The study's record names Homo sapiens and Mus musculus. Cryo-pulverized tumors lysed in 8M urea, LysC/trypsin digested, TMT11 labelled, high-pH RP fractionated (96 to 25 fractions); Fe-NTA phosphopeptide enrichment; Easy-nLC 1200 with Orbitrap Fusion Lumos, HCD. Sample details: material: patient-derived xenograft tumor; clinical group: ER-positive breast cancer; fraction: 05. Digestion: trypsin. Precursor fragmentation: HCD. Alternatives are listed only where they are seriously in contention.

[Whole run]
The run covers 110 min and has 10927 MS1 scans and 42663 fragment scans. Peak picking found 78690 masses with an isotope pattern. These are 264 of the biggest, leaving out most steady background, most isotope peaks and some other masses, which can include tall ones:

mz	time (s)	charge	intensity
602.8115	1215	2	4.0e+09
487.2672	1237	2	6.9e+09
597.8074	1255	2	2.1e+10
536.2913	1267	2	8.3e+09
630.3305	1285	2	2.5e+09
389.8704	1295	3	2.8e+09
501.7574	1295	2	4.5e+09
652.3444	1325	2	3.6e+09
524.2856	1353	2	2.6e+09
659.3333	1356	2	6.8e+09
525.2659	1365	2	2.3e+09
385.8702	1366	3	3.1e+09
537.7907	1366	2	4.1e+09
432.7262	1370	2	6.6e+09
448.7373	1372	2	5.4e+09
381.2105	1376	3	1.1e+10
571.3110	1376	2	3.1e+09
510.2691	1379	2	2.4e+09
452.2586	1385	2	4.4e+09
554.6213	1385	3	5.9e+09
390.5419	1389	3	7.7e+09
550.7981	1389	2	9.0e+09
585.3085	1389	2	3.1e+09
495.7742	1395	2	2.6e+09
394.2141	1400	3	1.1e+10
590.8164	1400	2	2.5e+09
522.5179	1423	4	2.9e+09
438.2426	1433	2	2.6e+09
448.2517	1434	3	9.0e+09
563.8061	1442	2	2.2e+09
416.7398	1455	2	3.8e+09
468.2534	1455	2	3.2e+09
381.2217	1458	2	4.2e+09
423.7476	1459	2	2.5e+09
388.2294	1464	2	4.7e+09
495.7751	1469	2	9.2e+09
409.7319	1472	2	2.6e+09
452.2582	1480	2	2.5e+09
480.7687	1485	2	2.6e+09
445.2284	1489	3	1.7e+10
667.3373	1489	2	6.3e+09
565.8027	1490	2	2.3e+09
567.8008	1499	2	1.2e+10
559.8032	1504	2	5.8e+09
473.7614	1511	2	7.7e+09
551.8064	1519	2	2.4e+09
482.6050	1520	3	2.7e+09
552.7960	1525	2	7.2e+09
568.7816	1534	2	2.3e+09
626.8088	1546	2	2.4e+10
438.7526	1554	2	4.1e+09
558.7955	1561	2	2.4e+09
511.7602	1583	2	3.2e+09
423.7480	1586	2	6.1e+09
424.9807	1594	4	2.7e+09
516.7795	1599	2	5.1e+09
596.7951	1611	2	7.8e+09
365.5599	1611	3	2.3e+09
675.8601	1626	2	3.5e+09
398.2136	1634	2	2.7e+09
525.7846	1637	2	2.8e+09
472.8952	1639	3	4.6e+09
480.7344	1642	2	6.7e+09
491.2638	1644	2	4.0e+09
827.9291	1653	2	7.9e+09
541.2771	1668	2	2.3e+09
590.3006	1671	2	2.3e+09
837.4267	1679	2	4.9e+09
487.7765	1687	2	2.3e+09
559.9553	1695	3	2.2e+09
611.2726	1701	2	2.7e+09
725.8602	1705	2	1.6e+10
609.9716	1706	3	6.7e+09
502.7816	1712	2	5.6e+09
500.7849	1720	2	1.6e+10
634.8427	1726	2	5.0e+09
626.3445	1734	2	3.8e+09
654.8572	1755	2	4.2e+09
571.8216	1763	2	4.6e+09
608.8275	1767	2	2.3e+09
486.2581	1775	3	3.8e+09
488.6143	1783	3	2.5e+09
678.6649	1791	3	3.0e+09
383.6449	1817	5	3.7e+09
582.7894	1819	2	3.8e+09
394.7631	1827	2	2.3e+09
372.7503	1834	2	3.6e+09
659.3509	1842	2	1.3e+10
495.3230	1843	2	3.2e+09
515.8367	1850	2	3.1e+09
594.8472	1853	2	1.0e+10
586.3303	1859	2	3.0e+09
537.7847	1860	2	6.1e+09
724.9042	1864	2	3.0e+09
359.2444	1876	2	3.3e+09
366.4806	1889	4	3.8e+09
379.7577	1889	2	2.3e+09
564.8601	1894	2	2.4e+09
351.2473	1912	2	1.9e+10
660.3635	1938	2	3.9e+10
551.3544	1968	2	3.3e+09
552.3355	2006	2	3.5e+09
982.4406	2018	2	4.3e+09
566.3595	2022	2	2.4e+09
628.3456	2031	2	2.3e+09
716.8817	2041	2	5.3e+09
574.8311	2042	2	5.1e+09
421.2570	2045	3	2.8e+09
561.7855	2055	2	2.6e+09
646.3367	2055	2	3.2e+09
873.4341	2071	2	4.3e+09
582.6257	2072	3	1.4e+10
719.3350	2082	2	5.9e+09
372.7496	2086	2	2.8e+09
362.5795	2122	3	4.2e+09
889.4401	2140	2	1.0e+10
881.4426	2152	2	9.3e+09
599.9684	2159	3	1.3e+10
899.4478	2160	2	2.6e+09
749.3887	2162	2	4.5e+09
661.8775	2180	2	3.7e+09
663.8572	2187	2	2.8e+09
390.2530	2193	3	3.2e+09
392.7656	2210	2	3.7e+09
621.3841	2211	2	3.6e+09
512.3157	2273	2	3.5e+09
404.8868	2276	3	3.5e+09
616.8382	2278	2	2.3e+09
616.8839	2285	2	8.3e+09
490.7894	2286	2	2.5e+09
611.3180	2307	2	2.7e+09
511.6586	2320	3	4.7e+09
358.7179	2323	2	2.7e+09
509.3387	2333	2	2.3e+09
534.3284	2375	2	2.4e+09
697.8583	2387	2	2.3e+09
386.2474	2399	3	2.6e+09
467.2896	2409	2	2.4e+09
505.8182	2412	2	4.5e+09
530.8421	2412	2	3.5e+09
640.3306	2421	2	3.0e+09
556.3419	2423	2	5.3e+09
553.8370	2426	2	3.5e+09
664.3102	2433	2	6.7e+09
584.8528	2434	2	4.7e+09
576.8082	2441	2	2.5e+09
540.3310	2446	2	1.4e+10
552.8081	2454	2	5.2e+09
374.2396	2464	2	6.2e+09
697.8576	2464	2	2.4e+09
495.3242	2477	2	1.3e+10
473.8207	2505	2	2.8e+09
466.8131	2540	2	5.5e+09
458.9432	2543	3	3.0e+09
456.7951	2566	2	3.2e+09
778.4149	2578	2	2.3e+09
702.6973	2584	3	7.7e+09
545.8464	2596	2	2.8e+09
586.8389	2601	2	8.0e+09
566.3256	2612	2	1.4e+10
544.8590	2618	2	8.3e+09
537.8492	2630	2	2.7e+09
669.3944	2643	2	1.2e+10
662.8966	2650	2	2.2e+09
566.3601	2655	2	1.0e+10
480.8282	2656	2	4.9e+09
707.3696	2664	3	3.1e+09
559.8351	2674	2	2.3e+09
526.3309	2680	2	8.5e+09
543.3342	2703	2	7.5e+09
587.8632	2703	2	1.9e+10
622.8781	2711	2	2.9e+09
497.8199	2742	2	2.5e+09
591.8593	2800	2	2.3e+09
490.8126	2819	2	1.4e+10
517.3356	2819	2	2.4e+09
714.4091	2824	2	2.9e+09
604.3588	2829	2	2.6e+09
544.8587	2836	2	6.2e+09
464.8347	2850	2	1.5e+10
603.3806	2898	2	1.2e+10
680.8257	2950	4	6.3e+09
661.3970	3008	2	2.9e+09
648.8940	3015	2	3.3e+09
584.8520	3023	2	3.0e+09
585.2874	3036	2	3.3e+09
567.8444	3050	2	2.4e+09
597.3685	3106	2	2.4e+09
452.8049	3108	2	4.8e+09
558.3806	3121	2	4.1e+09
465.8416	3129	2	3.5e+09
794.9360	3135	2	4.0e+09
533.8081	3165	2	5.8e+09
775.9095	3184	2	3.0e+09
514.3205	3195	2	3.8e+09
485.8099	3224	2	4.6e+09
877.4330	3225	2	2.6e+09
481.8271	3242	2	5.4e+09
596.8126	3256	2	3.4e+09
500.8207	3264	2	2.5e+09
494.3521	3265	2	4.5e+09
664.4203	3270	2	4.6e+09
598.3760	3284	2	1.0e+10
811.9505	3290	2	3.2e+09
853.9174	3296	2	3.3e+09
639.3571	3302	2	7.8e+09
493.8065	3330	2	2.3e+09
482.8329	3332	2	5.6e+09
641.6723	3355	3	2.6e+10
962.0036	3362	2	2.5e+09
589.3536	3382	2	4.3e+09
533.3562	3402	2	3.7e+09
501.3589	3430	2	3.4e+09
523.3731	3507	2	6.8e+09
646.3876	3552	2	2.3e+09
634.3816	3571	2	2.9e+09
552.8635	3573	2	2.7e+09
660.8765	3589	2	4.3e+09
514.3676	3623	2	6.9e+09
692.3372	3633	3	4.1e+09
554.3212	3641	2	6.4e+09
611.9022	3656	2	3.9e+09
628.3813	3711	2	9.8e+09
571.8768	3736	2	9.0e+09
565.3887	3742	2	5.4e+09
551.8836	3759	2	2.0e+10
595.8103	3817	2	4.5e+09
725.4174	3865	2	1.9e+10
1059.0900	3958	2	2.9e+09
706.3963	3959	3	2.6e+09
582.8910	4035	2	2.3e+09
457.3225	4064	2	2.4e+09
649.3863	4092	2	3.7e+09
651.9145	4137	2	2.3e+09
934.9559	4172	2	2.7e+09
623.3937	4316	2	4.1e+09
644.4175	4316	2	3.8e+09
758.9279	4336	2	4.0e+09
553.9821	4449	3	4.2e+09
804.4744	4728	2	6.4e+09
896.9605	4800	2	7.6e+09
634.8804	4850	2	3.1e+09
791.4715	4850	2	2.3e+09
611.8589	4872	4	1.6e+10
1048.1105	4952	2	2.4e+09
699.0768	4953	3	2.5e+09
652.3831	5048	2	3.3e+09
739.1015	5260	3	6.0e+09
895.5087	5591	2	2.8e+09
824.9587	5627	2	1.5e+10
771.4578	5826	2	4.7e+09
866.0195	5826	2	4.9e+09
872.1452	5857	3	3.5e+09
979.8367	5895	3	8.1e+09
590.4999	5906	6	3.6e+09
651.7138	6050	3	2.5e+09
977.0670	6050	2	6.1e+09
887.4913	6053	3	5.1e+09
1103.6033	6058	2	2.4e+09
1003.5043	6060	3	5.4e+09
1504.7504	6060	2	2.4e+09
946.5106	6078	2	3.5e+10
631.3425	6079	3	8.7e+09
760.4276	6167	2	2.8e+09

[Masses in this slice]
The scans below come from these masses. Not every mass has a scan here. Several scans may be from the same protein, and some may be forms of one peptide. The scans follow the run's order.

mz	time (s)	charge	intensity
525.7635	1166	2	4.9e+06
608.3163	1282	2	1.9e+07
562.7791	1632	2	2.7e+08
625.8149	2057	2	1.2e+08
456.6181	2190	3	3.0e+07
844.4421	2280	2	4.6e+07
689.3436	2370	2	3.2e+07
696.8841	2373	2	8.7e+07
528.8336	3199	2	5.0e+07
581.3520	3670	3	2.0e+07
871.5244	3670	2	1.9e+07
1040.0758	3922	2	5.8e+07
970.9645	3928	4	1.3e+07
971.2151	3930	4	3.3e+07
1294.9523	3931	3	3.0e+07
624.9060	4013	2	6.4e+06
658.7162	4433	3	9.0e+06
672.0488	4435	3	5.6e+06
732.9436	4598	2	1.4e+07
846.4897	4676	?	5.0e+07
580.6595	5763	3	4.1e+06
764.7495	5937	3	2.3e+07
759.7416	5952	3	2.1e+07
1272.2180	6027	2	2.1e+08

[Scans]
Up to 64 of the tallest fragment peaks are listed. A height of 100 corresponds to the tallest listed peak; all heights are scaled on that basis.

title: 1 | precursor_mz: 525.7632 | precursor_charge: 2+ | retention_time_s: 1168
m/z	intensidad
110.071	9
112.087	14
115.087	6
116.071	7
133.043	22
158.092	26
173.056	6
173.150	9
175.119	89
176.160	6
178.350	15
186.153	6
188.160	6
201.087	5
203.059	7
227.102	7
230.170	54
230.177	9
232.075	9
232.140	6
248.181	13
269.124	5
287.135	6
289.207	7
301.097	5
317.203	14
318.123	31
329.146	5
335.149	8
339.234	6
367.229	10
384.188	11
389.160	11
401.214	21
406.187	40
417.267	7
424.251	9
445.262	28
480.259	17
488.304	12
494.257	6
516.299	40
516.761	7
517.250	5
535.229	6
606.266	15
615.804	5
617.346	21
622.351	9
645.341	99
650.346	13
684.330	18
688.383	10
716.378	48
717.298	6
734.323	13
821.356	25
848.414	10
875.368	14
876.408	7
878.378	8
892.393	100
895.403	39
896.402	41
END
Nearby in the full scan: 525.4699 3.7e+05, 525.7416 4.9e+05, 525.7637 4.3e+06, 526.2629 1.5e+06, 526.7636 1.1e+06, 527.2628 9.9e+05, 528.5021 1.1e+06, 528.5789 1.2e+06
Candidate: [TMT6plex]-SQAEAC[Carbamidomethyl]R (0.99)
Matched peaks: b4 (645.341); y1 (175.119); cleaved tag (230.170); b5 (716.378); b3 (516.299); y3 (406.187); y2-NH3 (318.123); b2 (445.262); y1-NH3 (158.092); C(cam) immonium (133.043); a4 (617.346); y5 (606.266); b1 (317.203); R-NH3 immonium (112.087); y6 (734.323); a3 (488.304); y3-NH3 (389.160); a6 (848.414); a5 (688.383); internal-AC[Carbamidomethyl] (232.075); y2 (335.149); b6 (876.408); parent-H2O++ (516.761); a2 (417.267); a1 (289.207); y4 (535.229); y6-NH3 (717.298); parent-NH3++ (517.250); internal-AE (201.087); internal-QAE (329.146)

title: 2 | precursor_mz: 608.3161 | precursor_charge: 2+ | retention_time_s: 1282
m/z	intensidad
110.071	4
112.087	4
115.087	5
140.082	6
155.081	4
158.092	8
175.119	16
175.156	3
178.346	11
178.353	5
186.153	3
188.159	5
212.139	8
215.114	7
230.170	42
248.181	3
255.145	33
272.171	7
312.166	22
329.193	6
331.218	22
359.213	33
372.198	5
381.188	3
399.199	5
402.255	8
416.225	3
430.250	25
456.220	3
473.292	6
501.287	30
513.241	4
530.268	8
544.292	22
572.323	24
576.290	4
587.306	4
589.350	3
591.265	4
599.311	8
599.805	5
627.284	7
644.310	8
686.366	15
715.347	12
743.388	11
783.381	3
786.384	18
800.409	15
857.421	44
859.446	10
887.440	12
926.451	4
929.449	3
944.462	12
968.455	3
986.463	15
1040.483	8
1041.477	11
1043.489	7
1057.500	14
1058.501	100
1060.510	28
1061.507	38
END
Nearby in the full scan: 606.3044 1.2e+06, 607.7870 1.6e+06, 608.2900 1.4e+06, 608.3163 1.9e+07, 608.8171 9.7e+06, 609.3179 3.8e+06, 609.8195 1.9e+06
Candidate: [TMT6plex]-EAAANGGSGPR (0.99)
Matched peaks: y10 (857.421); cleaved tag (230.170); y2-NH3 (255.145); b1 (359.213); b3 (501.287); b2 (430.250); b4 (572.323); y3-NH3 (312.166); a1 (331.218); y9 (786.384); y1 (175.119); b7 (800.409); b5 (686.366); b9 (944.462); y8 (715.347); b8 (887.440); b6 (743.388); a8 (859.446); y6 (530.268); y1-NH3 (158.092); a2 (402.255); y7 (644.310); parent-H2O++ (599.311); y2 (272.171); y7-NH3 (627.284); a3 (473.292); y3 (329.193); parent-NH3++ (599.805); y4-NH3 (399.199); b9-H2O (926.451); y6-NH3 (513.241); R-NH3 immonium (112.087); internal-GP (155.081); y5-NH3 (456.220); y4 (416.225); b7-NH3 (783.381)

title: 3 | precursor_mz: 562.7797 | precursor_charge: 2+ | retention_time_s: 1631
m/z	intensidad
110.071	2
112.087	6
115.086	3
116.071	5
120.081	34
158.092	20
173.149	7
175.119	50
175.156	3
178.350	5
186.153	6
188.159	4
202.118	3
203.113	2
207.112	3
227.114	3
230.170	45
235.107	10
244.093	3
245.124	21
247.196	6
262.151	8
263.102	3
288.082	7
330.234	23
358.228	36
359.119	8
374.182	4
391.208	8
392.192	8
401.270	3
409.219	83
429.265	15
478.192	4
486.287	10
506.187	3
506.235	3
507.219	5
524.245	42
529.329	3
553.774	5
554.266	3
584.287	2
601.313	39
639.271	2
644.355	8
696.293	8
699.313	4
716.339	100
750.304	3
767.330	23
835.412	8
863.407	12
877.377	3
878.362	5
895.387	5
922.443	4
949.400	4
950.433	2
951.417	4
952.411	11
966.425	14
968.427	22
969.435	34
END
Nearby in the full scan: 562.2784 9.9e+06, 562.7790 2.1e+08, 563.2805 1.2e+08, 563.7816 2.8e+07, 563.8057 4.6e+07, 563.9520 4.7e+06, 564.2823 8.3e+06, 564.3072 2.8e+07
Candidate: [TMT6plex]-QAGDDFSR (0.99)
Matched peaks: b5 (716.339); y3 (409.219); y1 (175.119); cleaved tag (230.170); y4 (524.245); b4 (601.313); b1 (358.228); F immonium (120.081); a1 (330.234); y7 (767.330); y2-NH3 (245.124); y1-NH3 (158.092); b2 (429.265); b6 (863.407); internal-FS (235.107); b3 (486.287); internal-AGDD (359.119); y6 (696.293); y3-H2O (391.208); y3-NH3 (392.192); y2 (262.151); a6 (835.412); internal-GDD (288.082); R-NH3 immonium (112.087); parent-H2O++ (553.774); y4-NH3 (507.219); b5-NH3 (699.313); a7 (922.443); a2 (401.270); y4-H2O (506.235); internal-DF (263.102); internal-FS-CO (207.112); y7-NH3 (750.304); internal-AGD (244.093); parent-NH3++ (554.266); b4-NH3 (584.287); b7 (950.433); y5 (639.271)

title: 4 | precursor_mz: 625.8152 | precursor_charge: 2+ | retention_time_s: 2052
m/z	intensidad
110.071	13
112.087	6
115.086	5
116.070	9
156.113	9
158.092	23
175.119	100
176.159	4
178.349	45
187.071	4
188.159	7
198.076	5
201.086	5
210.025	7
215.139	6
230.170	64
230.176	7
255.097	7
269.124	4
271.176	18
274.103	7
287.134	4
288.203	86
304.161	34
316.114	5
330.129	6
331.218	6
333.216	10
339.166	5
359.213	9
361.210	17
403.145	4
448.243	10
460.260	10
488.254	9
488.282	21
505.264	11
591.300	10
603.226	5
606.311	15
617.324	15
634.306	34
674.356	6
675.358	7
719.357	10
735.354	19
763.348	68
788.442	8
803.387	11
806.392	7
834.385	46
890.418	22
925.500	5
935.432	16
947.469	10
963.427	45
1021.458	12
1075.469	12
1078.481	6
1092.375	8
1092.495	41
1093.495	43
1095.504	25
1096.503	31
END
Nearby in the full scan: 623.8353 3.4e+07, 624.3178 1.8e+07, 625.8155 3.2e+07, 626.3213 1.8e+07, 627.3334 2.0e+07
Candidate: [TMT6plex]-MSGEEAEIR (0.99)
Matched peaks: y1 (175.119); y2 (288.203); b5 (763.348); cleaved tag (230.170); b6 (834.385); b7 (963.427); b4 (634.306); y1-NH3 (158.092); y8 (890.418); y4 (488.282); a5 (735.354); y2-NH3 (271.176); b1 (361.210); a7 (935.432); y5 (617.324); a4 (606.311); y7 (803.387); b3 (505.264); b2 (448.243); a1 (333.216); internal-SGE (274.103); a6 (806.392); R-NH3 immonium (112.087); internal-EEA (330.129); internal-EA (201.086); internal-GEE (316.114); internal-SGEE (403.145); internal-GE (187.071)

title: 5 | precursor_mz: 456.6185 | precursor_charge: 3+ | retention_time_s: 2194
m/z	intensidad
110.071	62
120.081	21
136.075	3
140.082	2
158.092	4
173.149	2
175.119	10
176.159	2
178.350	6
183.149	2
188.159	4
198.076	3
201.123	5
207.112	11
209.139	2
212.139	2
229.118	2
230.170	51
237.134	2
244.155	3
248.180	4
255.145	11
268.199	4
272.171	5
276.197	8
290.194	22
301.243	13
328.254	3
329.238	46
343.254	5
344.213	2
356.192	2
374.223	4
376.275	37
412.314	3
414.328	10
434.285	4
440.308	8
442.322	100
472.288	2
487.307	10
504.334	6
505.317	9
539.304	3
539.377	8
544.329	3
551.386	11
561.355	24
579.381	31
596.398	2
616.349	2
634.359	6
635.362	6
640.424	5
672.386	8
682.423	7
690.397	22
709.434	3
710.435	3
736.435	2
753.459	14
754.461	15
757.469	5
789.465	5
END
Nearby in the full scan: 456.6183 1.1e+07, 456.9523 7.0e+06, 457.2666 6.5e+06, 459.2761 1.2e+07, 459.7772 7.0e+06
Candidate: [TMT6plex]-VIHVEGQK[TMT6plex] (0.99)
Matched peaks: b2 (442.322); H immonium (110.071); cleaved tag (230.170); b1 (329.238); y1 (376.275); b3 (579.381); y3 (561.355); b3++ (290.194); y4 (690.397); a1 (301.243); a3 (551.386); a2 (414.328); y2-NH3 (487.307); y4-H2O (672.386); y2 (504.334); internal-VE-CO (201.123); y5 (789.465); y2-NH3++ (244.155); y3-NH3 (544.329); internal-HV (237.134); internal-VE (229.118); internal-HV-CO (209.139)

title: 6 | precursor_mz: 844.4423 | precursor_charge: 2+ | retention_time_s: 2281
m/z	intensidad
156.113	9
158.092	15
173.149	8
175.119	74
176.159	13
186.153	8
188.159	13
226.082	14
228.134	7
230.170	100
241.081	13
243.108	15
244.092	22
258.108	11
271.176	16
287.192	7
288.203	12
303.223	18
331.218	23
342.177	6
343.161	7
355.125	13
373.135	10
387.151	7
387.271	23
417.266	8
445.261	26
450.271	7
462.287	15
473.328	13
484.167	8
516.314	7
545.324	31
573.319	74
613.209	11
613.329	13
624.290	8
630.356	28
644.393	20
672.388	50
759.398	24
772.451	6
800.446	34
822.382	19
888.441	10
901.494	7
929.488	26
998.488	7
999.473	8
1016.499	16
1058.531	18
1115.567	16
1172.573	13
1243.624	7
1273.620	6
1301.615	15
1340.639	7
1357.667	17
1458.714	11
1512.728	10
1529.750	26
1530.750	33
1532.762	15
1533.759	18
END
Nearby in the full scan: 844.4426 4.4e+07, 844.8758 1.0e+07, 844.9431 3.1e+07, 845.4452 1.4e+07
Candidate: [TMT6plex]-TNQVQEENEVLR (0.99)
Matched peaks: cleaved tag (230.170); b3 (573.319); y1 (175.119); b4 (672.388); b5 (800.446); a3 (545.324); y5 (630.356); b2 (445.261); b6 (929.488); y6 (759.398); y3 (387.271); b1 (331.218); internal-EN (244.092); a4 (644.393); a1 (303.223); b7 (1058.531); y11 (1357.667); y9 (1115.567); y8 (1016.499); y2-NH3 (271.176); b9 (1301.615); internal-NQ (243.108); y1-NH3 (158.092); internal-EN-H2O (226.082); b8 (1172.573); internal-EEN-H2O (355.125); y5-NH3 (613.329); y2 (288.203); internal-QE (258.108); y7 (888.441); internal-EEN (373.135); y8-NH3 (999.473); a2 (417.266); y4 (516.314); y11-NH3 (1340.639); internal-NEV (343.161); y10 (1243.624); y8-H2O (998.488); internal-QV (228.134); a6 (901.494); internal-QEE (387.151); a5 (772.451); a9 (1273.620); internal-NQV (342.177)

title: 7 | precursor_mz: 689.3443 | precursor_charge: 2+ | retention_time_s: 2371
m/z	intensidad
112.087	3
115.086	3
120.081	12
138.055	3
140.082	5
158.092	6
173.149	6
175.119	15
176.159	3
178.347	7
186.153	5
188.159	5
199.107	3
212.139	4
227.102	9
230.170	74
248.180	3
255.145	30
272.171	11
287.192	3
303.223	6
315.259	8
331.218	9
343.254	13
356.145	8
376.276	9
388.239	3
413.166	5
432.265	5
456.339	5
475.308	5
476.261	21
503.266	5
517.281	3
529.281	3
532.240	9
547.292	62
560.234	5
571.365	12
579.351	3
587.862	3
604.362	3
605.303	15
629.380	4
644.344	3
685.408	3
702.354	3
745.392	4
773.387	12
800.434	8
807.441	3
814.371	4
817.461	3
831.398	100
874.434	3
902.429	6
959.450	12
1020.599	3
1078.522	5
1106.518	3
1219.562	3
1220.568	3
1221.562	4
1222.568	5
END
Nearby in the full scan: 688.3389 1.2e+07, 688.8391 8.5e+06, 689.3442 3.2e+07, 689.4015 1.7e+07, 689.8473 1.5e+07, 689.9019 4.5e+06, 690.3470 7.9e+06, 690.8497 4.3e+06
Candidate: [TMT6plex]-TTDPEEGFPR (0.99)
Matched peaks: y7 (831.398); cleaved tag (230.170); b3 (547.292); y2-NH3 (255.145); y4 (476.261); y1 (175.119); y5 (605.303); b7 (959.450); F immonium (120.081); b5 (773.387); y2 (272.171); b1 (331.218); internal-PE (227.102); internal-PEE (356.145); a1 (303.223); b6 (902.429); y1-NH3 (158.092); b2 (432.265); internal-PEEG (413.166); a8 (1078.522); internal-PEEGF (560.234); a5 (745.392); y7-NH3 (814.371); internal-PE-CO (199.107); b4 (644.344); a6 (874.434); b3-H2O (529.281); R-NH3 immonium (112.087); b8 (1106.518)

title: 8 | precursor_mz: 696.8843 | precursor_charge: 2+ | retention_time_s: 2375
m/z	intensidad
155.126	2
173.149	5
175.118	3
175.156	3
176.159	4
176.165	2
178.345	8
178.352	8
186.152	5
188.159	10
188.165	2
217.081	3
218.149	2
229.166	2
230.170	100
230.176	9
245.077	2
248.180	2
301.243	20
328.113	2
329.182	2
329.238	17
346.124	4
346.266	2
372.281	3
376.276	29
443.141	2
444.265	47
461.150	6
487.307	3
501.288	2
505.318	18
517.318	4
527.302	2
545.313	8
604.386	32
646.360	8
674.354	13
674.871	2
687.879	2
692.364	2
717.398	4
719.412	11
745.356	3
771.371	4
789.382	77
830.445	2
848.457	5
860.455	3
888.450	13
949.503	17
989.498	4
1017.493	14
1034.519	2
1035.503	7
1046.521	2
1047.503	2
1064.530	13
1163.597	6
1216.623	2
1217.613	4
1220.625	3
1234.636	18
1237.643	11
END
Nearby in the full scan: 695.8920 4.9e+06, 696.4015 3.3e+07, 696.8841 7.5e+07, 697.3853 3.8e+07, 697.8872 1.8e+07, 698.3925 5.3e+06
Candidate: [TMT6plex]-VDTEDVEK[TMT6plex] (0.99)
Matched peaks: cleaved tag (230.170); b5 (789.382); b2 (444.265); y3 (604.386); y1 (376.276); a1 (301.243); y2 (505.318); b1 (329.238); y6 (949.503); b7 (1017.493); b6 (888.450); b4 (674.354); y7 (1064.530); y4 (719.412); b3 (545.313); a4 (646.360); internal-DTED (461.150); y5 (848.457); internal-DTE (346.124); a3 (517.318); a7 (989.498); b5-H2O (771.371); a6 (860.455); internal-DT (217.081); y2-H2O (487.307); internal-DTE-H2O (328.113); parent-H2O++ (687.879); y7-NH3 (1047.503); y7-H2O (1046.521); y5-H2O (830.445); internal-ED (245.077); b3-H2O (527.302)

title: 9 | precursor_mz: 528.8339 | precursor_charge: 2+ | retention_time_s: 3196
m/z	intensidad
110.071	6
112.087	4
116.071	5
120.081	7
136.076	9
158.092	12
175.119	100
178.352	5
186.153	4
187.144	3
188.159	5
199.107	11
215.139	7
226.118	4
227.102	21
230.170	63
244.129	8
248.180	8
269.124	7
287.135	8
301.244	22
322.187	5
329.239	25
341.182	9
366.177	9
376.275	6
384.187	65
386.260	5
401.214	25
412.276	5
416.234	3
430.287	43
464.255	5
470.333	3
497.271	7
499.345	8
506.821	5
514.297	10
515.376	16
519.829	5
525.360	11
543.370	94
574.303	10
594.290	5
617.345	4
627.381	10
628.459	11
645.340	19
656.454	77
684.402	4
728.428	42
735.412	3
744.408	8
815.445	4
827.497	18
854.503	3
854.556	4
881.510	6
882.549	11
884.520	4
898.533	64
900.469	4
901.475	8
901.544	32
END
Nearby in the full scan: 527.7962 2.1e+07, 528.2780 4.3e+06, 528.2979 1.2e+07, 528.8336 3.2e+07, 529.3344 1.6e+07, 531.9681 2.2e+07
Candidate: [TMT6plex]-VTLLPER (0.95)
Matched peaks: y1 (175.119); b3 (543.370); b4 (656.454); y3-NH3 (384.187); cleaved tag (230.170); b2 (430.287); y6 (728.428); b1 (329.239); y3 (401.214); a1 (301.244); internal-PE (227.102); a3 (515.376); y1-NH3 (158.092); b6 (882.549); b3-H2O (525.360); internal-PE-CO (199.107); a4 (628.459); y5 (627.381); y4 (514.297); y2-NH3 (287.135); y4-NH3 (497.271); internal-TL (215.139); parent-H2O++ (519.829); b2-H2O (412.276); R-NH3 immonium (112.087); a6 (854.556); internal-TL-CO (187.144)

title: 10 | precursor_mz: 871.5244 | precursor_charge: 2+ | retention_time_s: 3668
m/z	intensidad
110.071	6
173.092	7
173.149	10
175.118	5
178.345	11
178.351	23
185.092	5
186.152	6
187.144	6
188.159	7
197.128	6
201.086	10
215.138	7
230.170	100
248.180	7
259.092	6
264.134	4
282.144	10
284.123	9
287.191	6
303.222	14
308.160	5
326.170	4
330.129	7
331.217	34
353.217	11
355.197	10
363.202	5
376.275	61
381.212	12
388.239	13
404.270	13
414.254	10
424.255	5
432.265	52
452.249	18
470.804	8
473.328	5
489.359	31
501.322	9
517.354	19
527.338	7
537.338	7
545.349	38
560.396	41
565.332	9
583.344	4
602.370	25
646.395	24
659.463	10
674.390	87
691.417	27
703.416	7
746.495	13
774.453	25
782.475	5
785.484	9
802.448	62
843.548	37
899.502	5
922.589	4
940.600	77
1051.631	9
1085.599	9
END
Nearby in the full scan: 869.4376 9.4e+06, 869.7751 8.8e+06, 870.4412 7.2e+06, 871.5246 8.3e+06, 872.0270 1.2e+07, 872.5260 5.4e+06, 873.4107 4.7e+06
Candidate: [TMT6plex]-TTLEQPPSVALK[TMT6plex] (0.99)
Matched peaks: cleaved tag (230.170); b4 (674.390); y7 (940.600); b5 (802.448); y1 (376.275); b2 (432.265); y3 (560.396); b3 (545.349); y6 (843.548); b1 (331.217); y2 (489.359); a5 (774.453); a4 (646.395); a3 (517.354); internal-PPSVA (452.249); a1 (303.222); y5 (746.495); a2 (404.270); internal-PPSV (381.212); y4 (659.463); internal-PPS (282.144); b2-H2O (414.254); internal-PSVA (355.197); y8-NH3 (1051.631); internal-PPSVAL (565.332); y7++ (470.804); b3-H2O (527.338); internal-TL (215.138); internal-TL-H2O (197.128); internal-TL-CO (187.144); internal-PS (185.092); b6 (899.502); y7-H2O (922.589); internal-PPS-H2O (264.134)

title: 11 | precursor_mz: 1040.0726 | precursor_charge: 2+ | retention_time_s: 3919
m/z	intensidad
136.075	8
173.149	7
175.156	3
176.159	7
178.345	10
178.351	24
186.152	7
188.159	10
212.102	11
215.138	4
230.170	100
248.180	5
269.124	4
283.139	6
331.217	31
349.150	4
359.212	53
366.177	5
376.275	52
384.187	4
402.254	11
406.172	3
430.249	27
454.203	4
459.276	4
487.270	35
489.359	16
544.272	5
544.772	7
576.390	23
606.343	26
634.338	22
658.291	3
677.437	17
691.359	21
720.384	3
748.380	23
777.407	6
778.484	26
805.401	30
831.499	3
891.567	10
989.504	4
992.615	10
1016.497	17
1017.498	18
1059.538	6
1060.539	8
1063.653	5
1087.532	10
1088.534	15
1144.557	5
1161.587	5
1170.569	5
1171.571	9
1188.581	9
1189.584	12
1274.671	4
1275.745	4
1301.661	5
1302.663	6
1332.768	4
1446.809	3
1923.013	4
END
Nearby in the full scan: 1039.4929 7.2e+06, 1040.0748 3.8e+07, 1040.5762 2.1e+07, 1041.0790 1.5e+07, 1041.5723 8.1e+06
Candidate: [TMT6plex]-EAGFGGGPNATITTSLK[TMT6plex] (0.99)
Matched peaks: cleaved tag (230.170); b1 (359.212); y1 (376.275); b3 (487.270); a1 (331.217); b7 (805.401); b2 (430.249); a4 (606.343); y5 (778.484); b6 (748.380); y3 (576.390); b4 (634.338); b5 (691.359); b9 isotope (1017.498); y4 (677.437); b9 (1016.497); y2 (489.359); b11 isotope (1189.584); internal-PN (212.102); a2 (402.254); y6 (891.567); b10 (1087.532); y7 (992.615); b11 (1188.581); a10 isotope (1060.539); a10 (1059.538); b12 isotope (1302.663); a7 (777.407); internal-PNA (283.139); b11-H2O (1170.569); b12 (1301.661); y8 (1063.653); internal-PNAT (384.187); internal-GPN (269.124); a3 (459.276); internal-TI (215.138); a6 (720.384)

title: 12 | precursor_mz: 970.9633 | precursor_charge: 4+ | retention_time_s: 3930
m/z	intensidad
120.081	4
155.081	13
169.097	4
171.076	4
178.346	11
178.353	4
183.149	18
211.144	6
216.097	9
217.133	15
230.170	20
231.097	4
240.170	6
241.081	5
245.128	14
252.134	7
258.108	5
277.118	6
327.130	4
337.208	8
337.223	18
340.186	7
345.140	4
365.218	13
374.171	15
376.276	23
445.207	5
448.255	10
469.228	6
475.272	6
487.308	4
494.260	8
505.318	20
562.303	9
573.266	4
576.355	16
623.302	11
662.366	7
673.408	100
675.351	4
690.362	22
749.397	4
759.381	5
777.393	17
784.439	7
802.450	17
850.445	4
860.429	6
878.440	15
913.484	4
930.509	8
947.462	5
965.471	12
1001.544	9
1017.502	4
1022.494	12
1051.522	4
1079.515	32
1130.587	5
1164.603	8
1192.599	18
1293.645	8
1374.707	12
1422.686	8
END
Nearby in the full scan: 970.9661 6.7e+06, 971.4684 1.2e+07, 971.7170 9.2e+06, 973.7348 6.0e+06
Candidate: [TMT6plex]-GSTSQSTSGGLTENTSC[Carbamidomethyl]PGPIEEPFEAQEPAEK[TMT6plex] (0.99)
Matched peaks: y4 (673.408); b10 (1079.515); y1 (376.276); b5 (690.362); y2 (505.318); cleaved tag (230.170); b11 (1192.599); internal-PI-CO (183.149); y5 (802.450); b6 (777.393); y3 (576.355); internal-EPF (374.171); b7 (878.440); internal-PF-CO (217.133); internal-PF (245.128); internal-PG (155.081); internal-PGPI (365.218); y10 (1374.707); b9 (1022.494); b8 (965.471); internal-PGPIEE (623.302); y7 (1001.544); b4 (562.303); internal-SQ (216.097); y4++ (337.208); a11 (1164.603); internal-PGPIE (494.260); y6 (930.509); b12 (1293.645); b13 (1422.686); a5 (662.366); internal-PIE (340.186); internal-PGP (252.134); y5-H2O (784.439); b3 (475.272); b7-H2O (860.429); internal-FE (277.118); internal-PIEE (469.228); internal-PI (211.144); internal-PFEA (445.207); y8 (1130.587); internal-QE (258.108); b8-H2O (947.462); b6-H2O (759.381); internal-TE (231.097); a6 (749.397); a7 (850.445); y6-NH3 (913.484); F immonium (120.081); internal-PFEAQ (573.266); a10 (1051.522); internal-TEN-H2O (327.130); internal-TEN (345.140); internal-PA (169.097); y2-H2O (487.308)

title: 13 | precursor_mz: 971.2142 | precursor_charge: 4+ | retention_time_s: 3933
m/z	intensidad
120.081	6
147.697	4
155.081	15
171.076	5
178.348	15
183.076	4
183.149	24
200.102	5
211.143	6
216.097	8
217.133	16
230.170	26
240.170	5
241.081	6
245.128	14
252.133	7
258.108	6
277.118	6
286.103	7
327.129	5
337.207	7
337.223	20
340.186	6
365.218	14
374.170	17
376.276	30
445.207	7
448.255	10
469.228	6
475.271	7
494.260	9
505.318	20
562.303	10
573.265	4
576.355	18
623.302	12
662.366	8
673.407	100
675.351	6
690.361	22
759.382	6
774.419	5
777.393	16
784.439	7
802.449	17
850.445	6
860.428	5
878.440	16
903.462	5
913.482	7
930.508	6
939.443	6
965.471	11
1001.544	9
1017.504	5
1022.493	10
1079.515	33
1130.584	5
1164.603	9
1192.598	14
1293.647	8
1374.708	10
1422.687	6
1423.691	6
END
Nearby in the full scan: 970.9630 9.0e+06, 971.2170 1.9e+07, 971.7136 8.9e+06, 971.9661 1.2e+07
Candidate: [TMT6plex]-GSTSQSTSGGLTENTSC[Carbamidomethyl]PGPIEEPFEAQEPAEK[TMT6plex] picked at isotope +1 (0.95); [TMT6plex]-GSTSQSTSGGLTEN[Deamidated]TSC[Carbamidomethyl]PGPIEEPFEAQEPAEK[TMT6plex] (0.05)
Matched peaks (best match): y4 (673.407); b10 (1079.515); y1 (376.276); cleaved tag (230.170); internal-PI-CO (183.149); b5 (690.361); y2 (505.318); y3 (576.355); y5 (802.449); internal-EPF (374.170); b7 (878.440); internal-PF-CO (217.133); b6 (777.393); internal-PG (155.081); b11 (1192.598); internal-PGPI (365.218); internal-PF (245.128); internal-PGPIEE (623.302); b8 (965.471); y10 (1374.708); b9 (1022.493); b4 (562.303); a11 (1164.603); internal-PGPIE (494.260); y7 (1001.544); internal-SQ (216.097); a5 (662.366); b12 (1293.647); internal-PGP (252.133); y4++ (337.207); y6-NH3 (913.482); b3 (475.271); y5-H2O (784.439); internal-PFEA (445.207); internal-PI (211.143); internal-PIE (340.186); internal-PIEE (469.228); a7 (850.445); y6 (930.508); b13 isotope (1423.691); internal-QE (258.108); F immonium (120.081); internal-FE (277.118); b13 (1422.687); b6-H2O (759.382); y8 (1130.584); b7-H2O (860.428); internal-AQ (200.102); internal-PFEAQ (573.265)

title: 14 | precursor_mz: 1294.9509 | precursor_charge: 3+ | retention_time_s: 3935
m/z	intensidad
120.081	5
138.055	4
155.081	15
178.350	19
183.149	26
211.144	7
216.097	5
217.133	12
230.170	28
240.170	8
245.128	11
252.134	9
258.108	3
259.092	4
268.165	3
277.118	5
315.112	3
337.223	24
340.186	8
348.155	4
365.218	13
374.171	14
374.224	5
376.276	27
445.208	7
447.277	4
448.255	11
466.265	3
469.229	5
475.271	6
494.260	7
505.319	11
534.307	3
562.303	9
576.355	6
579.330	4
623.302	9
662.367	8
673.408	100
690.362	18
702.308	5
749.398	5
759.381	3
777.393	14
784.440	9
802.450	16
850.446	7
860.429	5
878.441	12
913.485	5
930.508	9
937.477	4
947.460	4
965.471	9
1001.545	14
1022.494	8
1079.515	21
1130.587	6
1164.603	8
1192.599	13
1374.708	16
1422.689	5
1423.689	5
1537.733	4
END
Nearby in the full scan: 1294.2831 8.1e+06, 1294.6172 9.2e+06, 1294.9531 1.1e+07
Candidate: [TMT6plex]-GSTSQSTSGGLTENTSC[Carbamidomethyl]PGPIEEPFEAQEPAEK[TMT6plex] picked at isotope +2 (0.85); [TMT6plex]-GSTSQSTSGGLTEN[Deamidated]TSC[Carbamidomethyl]PGPIEEPFEAQEPAEK[TMT6plex] picked at isotope +1 (0.15)
Matched peaks (best match): y4 (673.408); cleaved tag (230.170); y1 (376.276); internal-PI-CO (183.149); b10 (1079.515); b5 (690.362); y5 (802.450); y10 (1374.708); internal-PG (155.081); b6 (777.393); y7 (1001.545); internal-EPF (374.171); internal-PGPI (365.218); b11 (1192.599); internal-PF-CO (217.133); b7 (878.441); internal-PF (245.128); y2 (505.319); b4 (562.303); y5-H2O (784.440); b8 (965.471); internal-PGPIEE (623.302); y6 (930.508); internal-PGP (252.134); a5 (662.367); b9 (1022.494); a11 (1164.603); internal-PIE (340.186); internal-PGPIE (494.260); internal-PFEA (445.208); a7 (850.446); internal-PI (211.144); y8 (1130.587); y3 (576.355); b3 (475.271); y6-NH3 (913.485); b13 isotope (1423.689); F immonium (120.081); b2 (374.224); internal-PIEE (469.229); internal-FE (277.118); b13 (1422.689); b7-H2O (860.429); a6 (749.398); internal-SQ (216.097); internal-PFEAQE (702.308); a8 (937.477); a3 (447.277); b8-H2O (947.460); internal-FEA (348.155); internal-EE (259.092); internal-GPI (268.165); b6-H2O (759.381); a4 (534.307); internal-C[Carbamidomethyl]PG (315.112); internal-QE (258.108)

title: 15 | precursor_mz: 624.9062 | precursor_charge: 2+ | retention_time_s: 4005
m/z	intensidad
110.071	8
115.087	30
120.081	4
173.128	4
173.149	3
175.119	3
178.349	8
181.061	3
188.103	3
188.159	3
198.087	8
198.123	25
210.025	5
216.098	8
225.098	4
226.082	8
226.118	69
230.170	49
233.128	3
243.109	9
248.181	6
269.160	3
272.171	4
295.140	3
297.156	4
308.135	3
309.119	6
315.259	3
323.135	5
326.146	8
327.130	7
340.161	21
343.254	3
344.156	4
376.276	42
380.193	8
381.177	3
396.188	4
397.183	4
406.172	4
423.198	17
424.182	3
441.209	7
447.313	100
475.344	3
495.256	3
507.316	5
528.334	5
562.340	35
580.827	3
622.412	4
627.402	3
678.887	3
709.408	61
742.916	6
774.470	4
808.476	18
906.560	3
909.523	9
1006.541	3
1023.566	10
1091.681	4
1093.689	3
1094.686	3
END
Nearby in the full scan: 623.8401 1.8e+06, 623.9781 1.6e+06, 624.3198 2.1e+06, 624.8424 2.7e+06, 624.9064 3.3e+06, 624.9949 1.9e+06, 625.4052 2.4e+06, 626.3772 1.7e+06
Candidate: [TMT6plex]-LGQVFVK[TMT6plex] (0.80); [TMT6plex]-IGQVFVK[TMT6plex] (0.10)
Matched peaks (best match): cleaved tag (230.170); y1 (376.276); b3 (528.334); F immonium (120.081); y3 (622.412); b5 (774.470); b4 (627.402); y6 (906.560); b1 (343.254); a1 (315.259); y2 (475.344)

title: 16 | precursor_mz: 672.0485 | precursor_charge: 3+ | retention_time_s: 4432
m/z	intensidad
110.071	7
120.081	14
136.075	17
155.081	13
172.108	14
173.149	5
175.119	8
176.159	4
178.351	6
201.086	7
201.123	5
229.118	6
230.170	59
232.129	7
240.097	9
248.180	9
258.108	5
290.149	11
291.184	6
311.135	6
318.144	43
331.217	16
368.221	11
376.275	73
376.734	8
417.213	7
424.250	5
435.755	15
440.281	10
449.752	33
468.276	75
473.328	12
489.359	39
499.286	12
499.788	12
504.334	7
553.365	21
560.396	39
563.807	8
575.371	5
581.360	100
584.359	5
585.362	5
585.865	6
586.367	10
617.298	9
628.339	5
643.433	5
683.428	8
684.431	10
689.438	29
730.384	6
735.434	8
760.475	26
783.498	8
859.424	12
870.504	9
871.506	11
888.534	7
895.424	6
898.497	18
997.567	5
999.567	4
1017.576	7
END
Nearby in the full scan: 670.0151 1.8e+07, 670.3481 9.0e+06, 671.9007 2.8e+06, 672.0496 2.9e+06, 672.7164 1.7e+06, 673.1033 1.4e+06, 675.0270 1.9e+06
Candidate: unassigned

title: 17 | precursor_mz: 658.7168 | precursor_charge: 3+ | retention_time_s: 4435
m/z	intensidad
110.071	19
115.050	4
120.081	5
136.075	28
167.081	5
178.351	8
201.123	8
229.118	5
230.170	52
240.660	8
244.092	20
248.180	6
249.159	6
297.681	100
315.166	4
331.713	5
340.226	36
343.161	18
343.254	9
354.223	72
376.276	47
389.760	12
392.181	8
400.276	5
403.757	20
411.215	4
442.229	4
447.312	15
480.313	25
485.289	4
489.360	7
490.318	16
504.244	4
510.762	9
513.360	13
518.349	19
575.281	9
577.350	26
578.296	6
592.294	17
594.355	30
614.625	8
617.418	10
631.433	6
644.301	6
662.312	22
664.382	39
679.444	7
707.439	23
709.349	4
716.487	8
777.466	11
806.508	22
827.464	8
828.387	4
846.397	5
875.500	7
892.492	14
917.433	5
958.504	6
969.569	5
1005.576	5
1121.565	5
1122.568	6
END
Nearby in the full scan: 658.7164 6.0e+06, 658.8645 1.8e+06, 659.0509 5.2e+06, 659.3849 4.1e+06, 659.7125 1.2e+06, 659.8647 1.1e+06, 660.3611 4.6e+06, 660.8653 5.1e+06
Candidate: [TMT6plex]-LHNLVYLDLSSNK[TMT6plex] (0.99)
Matched peaks: b3++ (297.681); b4++ (354.223); cleaved tag (230.170); y1 (376.276); y4 (664.382); b3 (594.355); Y immonium (136.075); y3 (577.350); b2 (480.313); b4 (707.439); b5 (806.508); b5++ (403.757); H immonium (110.071); y2 (490.318); y6 (892.492); y5 (777.466); b1 (343.254); internal-YLD (392.181); internal-LS (201.123); b2++ (240.660); a4 (679.444); b6 (969.569); internal-LD (229.118); y7 (1005.576); b6++ (485.289)

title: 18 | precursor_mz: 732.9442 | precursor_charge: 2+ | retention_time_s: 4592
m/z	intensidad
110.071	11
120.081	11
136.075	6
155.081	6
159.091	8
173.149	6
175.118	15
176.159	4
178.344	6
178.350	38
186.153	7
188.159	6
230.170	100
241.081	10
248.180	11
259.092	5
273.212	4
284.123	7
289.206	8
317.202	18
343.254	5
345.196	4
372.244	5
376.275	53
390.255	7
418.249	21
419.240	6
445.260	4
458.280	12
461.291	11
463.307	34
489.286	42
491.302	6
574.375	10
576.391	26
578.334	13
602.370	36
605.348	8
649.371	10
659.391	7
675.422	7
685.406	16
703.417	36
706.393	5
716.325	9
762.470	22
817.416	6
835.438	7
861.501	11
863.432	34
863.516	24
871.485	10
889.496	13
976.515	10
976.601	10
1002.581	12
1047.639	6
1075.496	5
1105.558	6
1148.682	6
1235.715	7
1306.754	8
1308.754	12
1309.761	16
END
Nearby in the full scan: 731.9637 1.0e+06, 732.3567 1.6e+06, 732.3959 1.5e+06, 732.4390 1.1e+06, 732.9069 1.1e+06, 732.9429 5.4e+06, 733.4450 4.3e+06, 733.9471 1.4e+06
Candidate: [TMT6plex]-STALTWLSK[TMT6plex] (0.99)
Matched peaks: cleaved tag (230.170); y1 (376.275); b3 (489.286); b4 (602.370); b5 (703.417); y2 (463.307); y3 (576.391); y5 (863.516); y4 (762.470); b2 (418.249); b1 (317.202); b5-H2O (685.406); b6 (889.496); b7 (1002.581); a3 (461.291); a6 (861.501); a4 (574.375); y6 (976.601); b6-H2O (871.485); W immonium (159.091); a1 (289.206); a2 (390.255); a5 (675.422); y7 (1047.639); y8 (1148.682)

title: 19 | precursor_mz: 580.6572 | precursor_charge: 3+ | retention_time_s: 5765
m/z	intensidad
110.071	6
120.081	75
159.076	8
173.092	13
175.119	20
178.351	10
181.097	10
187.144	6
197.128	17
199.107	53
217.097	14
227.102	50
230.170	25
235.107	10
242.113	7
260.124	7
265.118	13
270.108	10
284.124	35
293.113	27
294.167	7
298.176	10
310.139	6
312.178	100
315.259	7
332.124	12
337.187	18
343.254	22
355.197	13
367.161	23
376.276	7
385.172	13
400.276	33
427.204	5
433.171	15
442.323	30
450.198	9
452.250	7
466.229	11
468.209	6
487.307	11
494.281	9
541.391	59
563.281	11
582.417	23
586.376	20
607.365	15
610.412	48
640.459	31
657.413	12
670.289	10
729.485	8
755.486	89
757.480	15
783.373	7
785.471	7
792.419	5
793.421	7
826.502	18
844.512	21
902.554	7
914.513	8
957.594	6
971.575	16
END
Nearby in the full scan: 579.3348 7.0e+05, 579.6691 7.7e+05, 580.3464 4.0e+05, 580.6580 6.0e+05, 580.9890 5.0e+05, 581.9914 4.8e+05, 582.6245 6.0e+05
Candidate: [TMT6plex]-LGPLFSLLNEN[Deamidated]HR (0.99)
Matched peaks: y2 (312.178); F immonium (120.081); b4 (610.412); b2 (400.276); cleaved tag (230.170); a4 (582.417); b1 (343.254); b6 (844.512); y1 (175.119); b6-H2O (826.502); b5 (757.480); y5 (670.289); a5 (729.485); a1 (315.259); y6 (783.373); y2-H2O (294.167); H immonium (110.071); b7 (957.594); y3 (427.204)

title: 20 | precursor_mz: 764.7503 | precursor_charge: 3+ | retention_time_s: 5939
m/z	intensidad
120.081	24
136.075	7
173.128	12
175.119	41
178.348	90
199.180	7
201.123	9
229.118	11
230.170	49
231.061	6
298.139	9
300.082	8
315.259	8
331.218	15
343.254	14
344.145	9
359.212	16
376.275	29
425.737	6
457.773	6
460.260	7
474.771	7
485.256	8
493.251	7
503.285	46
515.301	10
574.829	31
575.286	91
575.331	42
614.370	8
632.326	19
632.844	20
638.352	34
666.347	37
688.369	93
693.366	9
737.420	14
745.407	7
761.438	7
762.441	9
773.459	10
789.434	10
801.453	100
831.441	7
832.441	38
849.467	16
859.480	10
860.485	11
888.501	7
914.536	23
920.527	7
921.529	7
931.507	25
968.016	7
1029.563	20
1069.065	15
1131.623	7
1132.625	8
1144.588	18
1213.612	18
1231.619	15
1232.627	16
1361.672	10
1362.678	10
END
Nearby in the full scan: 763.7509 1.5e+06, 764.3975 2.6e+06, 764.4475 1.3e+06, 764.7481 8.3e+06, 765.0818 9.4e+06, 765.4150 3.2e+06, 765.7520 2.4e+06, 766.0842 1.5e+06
Candidate: [TMT6plex]-ETDLLLDDSLVSIFGNRR (0.99)
Matched peaks: b5 (801.453); b4 (688.369); b3 (575.286); cleaved tag (230.170); y10++ isotope (575.331); y1 (175.119); y7-NH3 (832.441); y10++ (574.829); y8-NH3 (931.507); F immonium (120.081); b6 (914.536); b7 (1029.563); y5-NH3 (632.326); b8 (1144.588); b9-H2O (1213.612); y7 (849.467); b1 (359.212); b9 isotope (1232.627); b9 (1231.619); y2 (331.218); internal-SL-CO (173.128); internal-DL (229.118); y12-NH3 isotope (1362.678); a5 (773.459); y12-NH3 (1361.672); y15++ (859.480); internal-SL (201.123); y6 (762.441); internal-LDD (344.145); y4-NH3 (485.256); y10-NH3 isotope (1132.625); y8++ (474.771); b2 (460.260); y6-NH3 (745.407); y10-NH3 (1131.623); internal-DD (231.061)

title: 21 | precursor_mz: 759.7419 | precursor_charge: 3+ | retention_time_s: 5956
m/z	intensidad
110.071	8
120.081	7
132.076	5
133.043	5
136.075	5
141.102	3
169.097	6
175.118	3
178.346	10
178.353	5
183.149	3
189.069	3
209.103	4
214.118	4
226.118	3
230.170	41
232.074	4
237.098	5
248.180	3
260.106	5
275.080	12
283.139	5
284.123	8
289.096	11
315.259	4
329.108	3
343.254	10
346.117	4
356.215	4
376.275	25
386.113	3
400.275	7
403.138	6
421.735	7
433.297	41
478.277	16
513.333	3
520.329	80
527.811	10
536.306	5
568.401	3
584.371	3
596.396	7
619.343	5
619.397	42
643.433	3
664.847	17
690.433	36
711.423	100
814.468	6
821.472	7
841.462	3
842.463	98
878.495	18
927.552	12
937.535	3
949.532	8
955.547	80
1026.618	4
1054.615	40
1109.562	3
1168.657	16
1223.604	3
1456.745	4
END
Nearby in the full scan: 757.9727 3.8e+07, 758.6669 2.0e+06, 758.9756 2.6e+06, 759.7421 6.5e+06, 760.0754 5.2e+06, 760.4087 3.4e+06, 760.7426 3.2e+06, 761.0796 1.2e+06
Candidate: [TMT6plex]-LGPVDMLVNC[Carbamidomethyl]AGMAVSGK[TMT6plex] (0.99)
Matched peaks: b5 (711.423); b6 (842.463); b7 (955.547); y3 (520.329); y4 (619.397); cleaved tag (230.170); y2 (433.297); b8 (1054.615); y5 (690.433); y1 (376.275); y7 (878.495); b9 (1168.657); a7 (927.552); internal-NC[Carbamidomethyl] (275.080); internal-C[Carbamidomethyl]AG (289.096); b1 (343.254); y8 (949.532); b2 (400.275); b4 (596.396); y6 (821.472); internal-NC[Carbamidomethyl]AG (403.138); a6 (814.468); internal-AGM (260.106); C(cam) immonium (133.043); internal-NC[Carbamidomethyl]A (346.117); a8 (1026.618); a1 (315.259); internal-C[Carbamidomethyl]A (232.074); b12 (1456.745); internal-VN (214.118); y10 (1223.604); b7-H2O (937.535); a4 (568.401); y9 (1109.562); internal-GM (189.069)

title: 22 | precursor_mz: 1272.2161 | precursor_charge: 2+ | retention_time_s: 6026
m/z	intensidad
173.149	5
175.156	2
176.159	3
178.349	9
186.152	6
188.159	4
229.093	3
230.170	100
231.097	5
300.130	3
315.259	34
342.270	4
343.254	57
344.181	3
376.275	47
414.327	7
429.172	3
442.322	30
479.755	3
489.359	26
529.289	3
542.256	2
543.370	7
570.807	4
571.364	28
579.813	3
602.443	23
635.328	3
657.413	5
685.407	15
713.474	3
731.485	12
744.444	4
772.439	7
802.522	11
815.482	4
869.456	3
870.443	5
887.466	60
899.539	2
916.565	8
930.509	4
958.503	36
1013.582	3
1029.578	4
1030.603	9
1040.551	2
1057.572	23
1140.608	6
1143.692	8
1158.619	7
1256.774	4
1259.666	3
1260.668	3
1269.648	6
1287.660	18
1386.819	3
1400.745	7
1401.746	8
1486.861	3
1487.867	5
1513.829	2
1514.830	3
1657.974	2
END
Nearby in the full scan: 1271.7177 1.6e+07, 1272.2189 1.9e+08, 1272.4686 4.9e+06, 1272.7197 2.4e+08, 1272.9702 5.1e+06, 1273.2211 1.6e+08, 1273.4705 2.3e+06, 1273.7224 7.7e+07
Candidate: [TMT6plex]-IVENSDAVTEILNNAELLK[TMT6plex] (0.99)
Matched peaks: cleaved tag (230.170); b6 (887.466); b1 (343.254); y1 (376.275); b7 (958.503); a1 (315.259); b2 (442.322); b3 (571.364); y2 (489.359); y3 (602.443); b8 (1057.572); b10 (1287.660); b4 (685.407); y4 (731.485); y5 (802.522); y7 (1030.603); b11 isotope (1401.746); y6 (916.565); y8 (1143.692); b9 (1158.619); a3 (543.370); b5 (772.439); b11 (1400.745); a2 (414.327); b10-H2O (1269.648); b9-H2O (1140.608); y11 isotope (1487.867); b6-NH3 (870.443); internal-TE (231.097); a4 (657.413); a5 (744.444); a7 (930.509); a8 (1029.578); y9 (1256.774); internal-NNA (300.130); y11 (1486.861); internal-TEI (344.181); y7-NH3 (1013.582); internal-NN (229.093); b12 isotope (1514.830); a10 isotope (1260.668); b6-H2O (869.456); y4-H2O (713.474); internal-NNAE (429.172); a10 (1259.666); y6-NH3 (899.539); b8-NH3 (1040.551); b12 (1513.829)

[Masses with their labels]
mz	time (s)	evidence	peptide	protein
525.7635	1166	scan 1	[TMT6plex]-SQAEAC[Carbamidomethyl]R	Gart
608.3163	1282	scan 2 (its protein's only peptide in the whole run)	[TMT6plex]-EAAANGGSGPR	AFF3 (rests on one peptide)
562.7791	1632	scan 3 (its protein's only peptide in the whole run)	[TMT6plex]-QAGDDFSR	BCL2 (rests on one peptide)
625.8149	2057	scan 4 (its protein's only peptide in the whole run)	[TMT6plex]-MSGEEAEIR	Dhx9 (rests on one peptide)
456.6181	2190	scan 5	[TMT6plex]-VIHVEGQK[TMT6plex]	KMT2B
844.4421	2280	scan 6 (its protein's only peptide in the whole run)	[TMT6plex]-TNQVQEENEVLR	WDR91 (rests on one peptide)
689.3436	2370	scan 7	[TMT6plex]-TTDPEEGFPR	NFATC1
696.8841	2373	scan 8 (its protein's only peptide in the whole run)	[TMT6plex]-VDTEDVEK[TMT6plex]	Sae1 (rests on one peptide)
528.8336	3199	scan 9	[TMT6plex]-VTLLPER	Niban1
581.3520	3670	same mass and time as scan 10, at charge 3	[TMT6plex]-TTLEQPPSVALK[TMT6plex]	NFATC1
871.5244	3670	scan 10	[TMT6plex]-TTLEQPPSVALK[TMT6plex]	NFATC1
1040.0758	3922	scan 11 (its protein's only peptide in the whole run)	[TMT6plex]-EAGFGGGPNATITTSLK[TMT6plex]	CENPB (rests on one peptide)
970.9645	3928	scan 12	[TMT6plex]-GSTSQSTSGGLTENTSC[Carbamidomethyl]PGPIEEPFEAQEPAEK[TMT6plex]	Niban1
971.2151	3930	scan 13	[TMT6plex]-GSTSQSTSGGLTENTSC[Carbamidomethyl]PGPIEEPFEAQEPAEK[TMT6plex] picked at isotope +1	Niban1
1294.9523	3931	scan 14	[TMT6plex]-GSTSQSTSGGLTENTSC[Carbamidomethyl]PGPIEEPFEAQEPAEK[TMT6plex] picked at isotope +2	Niban1
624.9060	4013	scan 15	[TMT6plex]-LGQVFVK[TMT6plex] (I or L uncertain)	KMT2B
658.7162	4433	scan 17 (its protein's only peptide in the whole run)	[TMT6plex]-LHNLVYLDLSSNK[TMT6plex]	CNOT6L (or a close relative) (rests on one peptide)
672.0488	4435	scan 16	unknown	-
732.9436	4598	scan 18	[TMT6plex]-STALTWLSK[TMT6plex]	TTF2
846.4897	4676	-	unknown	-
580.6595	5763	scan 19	[TMT6plex]-LGPLFSLLNEN[Deamidated]HR	PSMD5
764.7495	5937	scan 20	[TMT6plex]-ETDLLLDDSLVSIFGNRR	PRDX5
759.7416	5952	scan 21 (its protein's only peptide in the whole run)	[TMT6plex]-LGPVDMLVNC[Carbamidomethyl]AGMAVSGK[TMT6plex]	KDSR (rests on one peptide)
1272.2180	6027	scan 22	[TMT6plex]-IVENSDAVTEILNNAELLK[TMT6plex]	PSMD5

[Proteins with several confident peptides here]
- Scans 5 and 15: 2 peptides of Histone-lysine N-methyltransferase 2B (KMT2B, Q9UMN6). These scans cover residues 2197-2203 and 2663-2670 of its 2715 residues.
- Scans 7 and 10: 2 peptides of Nuclear factor of activated T-cells, cytoplasmic 1 (NFATC1, O95644). These scans cover residues 214-223 and 338-349 of its 943 residues.
- Scans 9, 12, 13 and 14: 2 peptides of Protein Niban 1 (Niban1, Q3UW53, Mus musculus). These scans cover residues 412-418 and 786-818 of its 926 residues.
- Scans 19 and 22: 2 peptides of 26S proteasome non-ATPase regulatory subunit 5 (PSMD5, Q16401). These scans cover residues 46-58 and 110-128 of its 504 residues.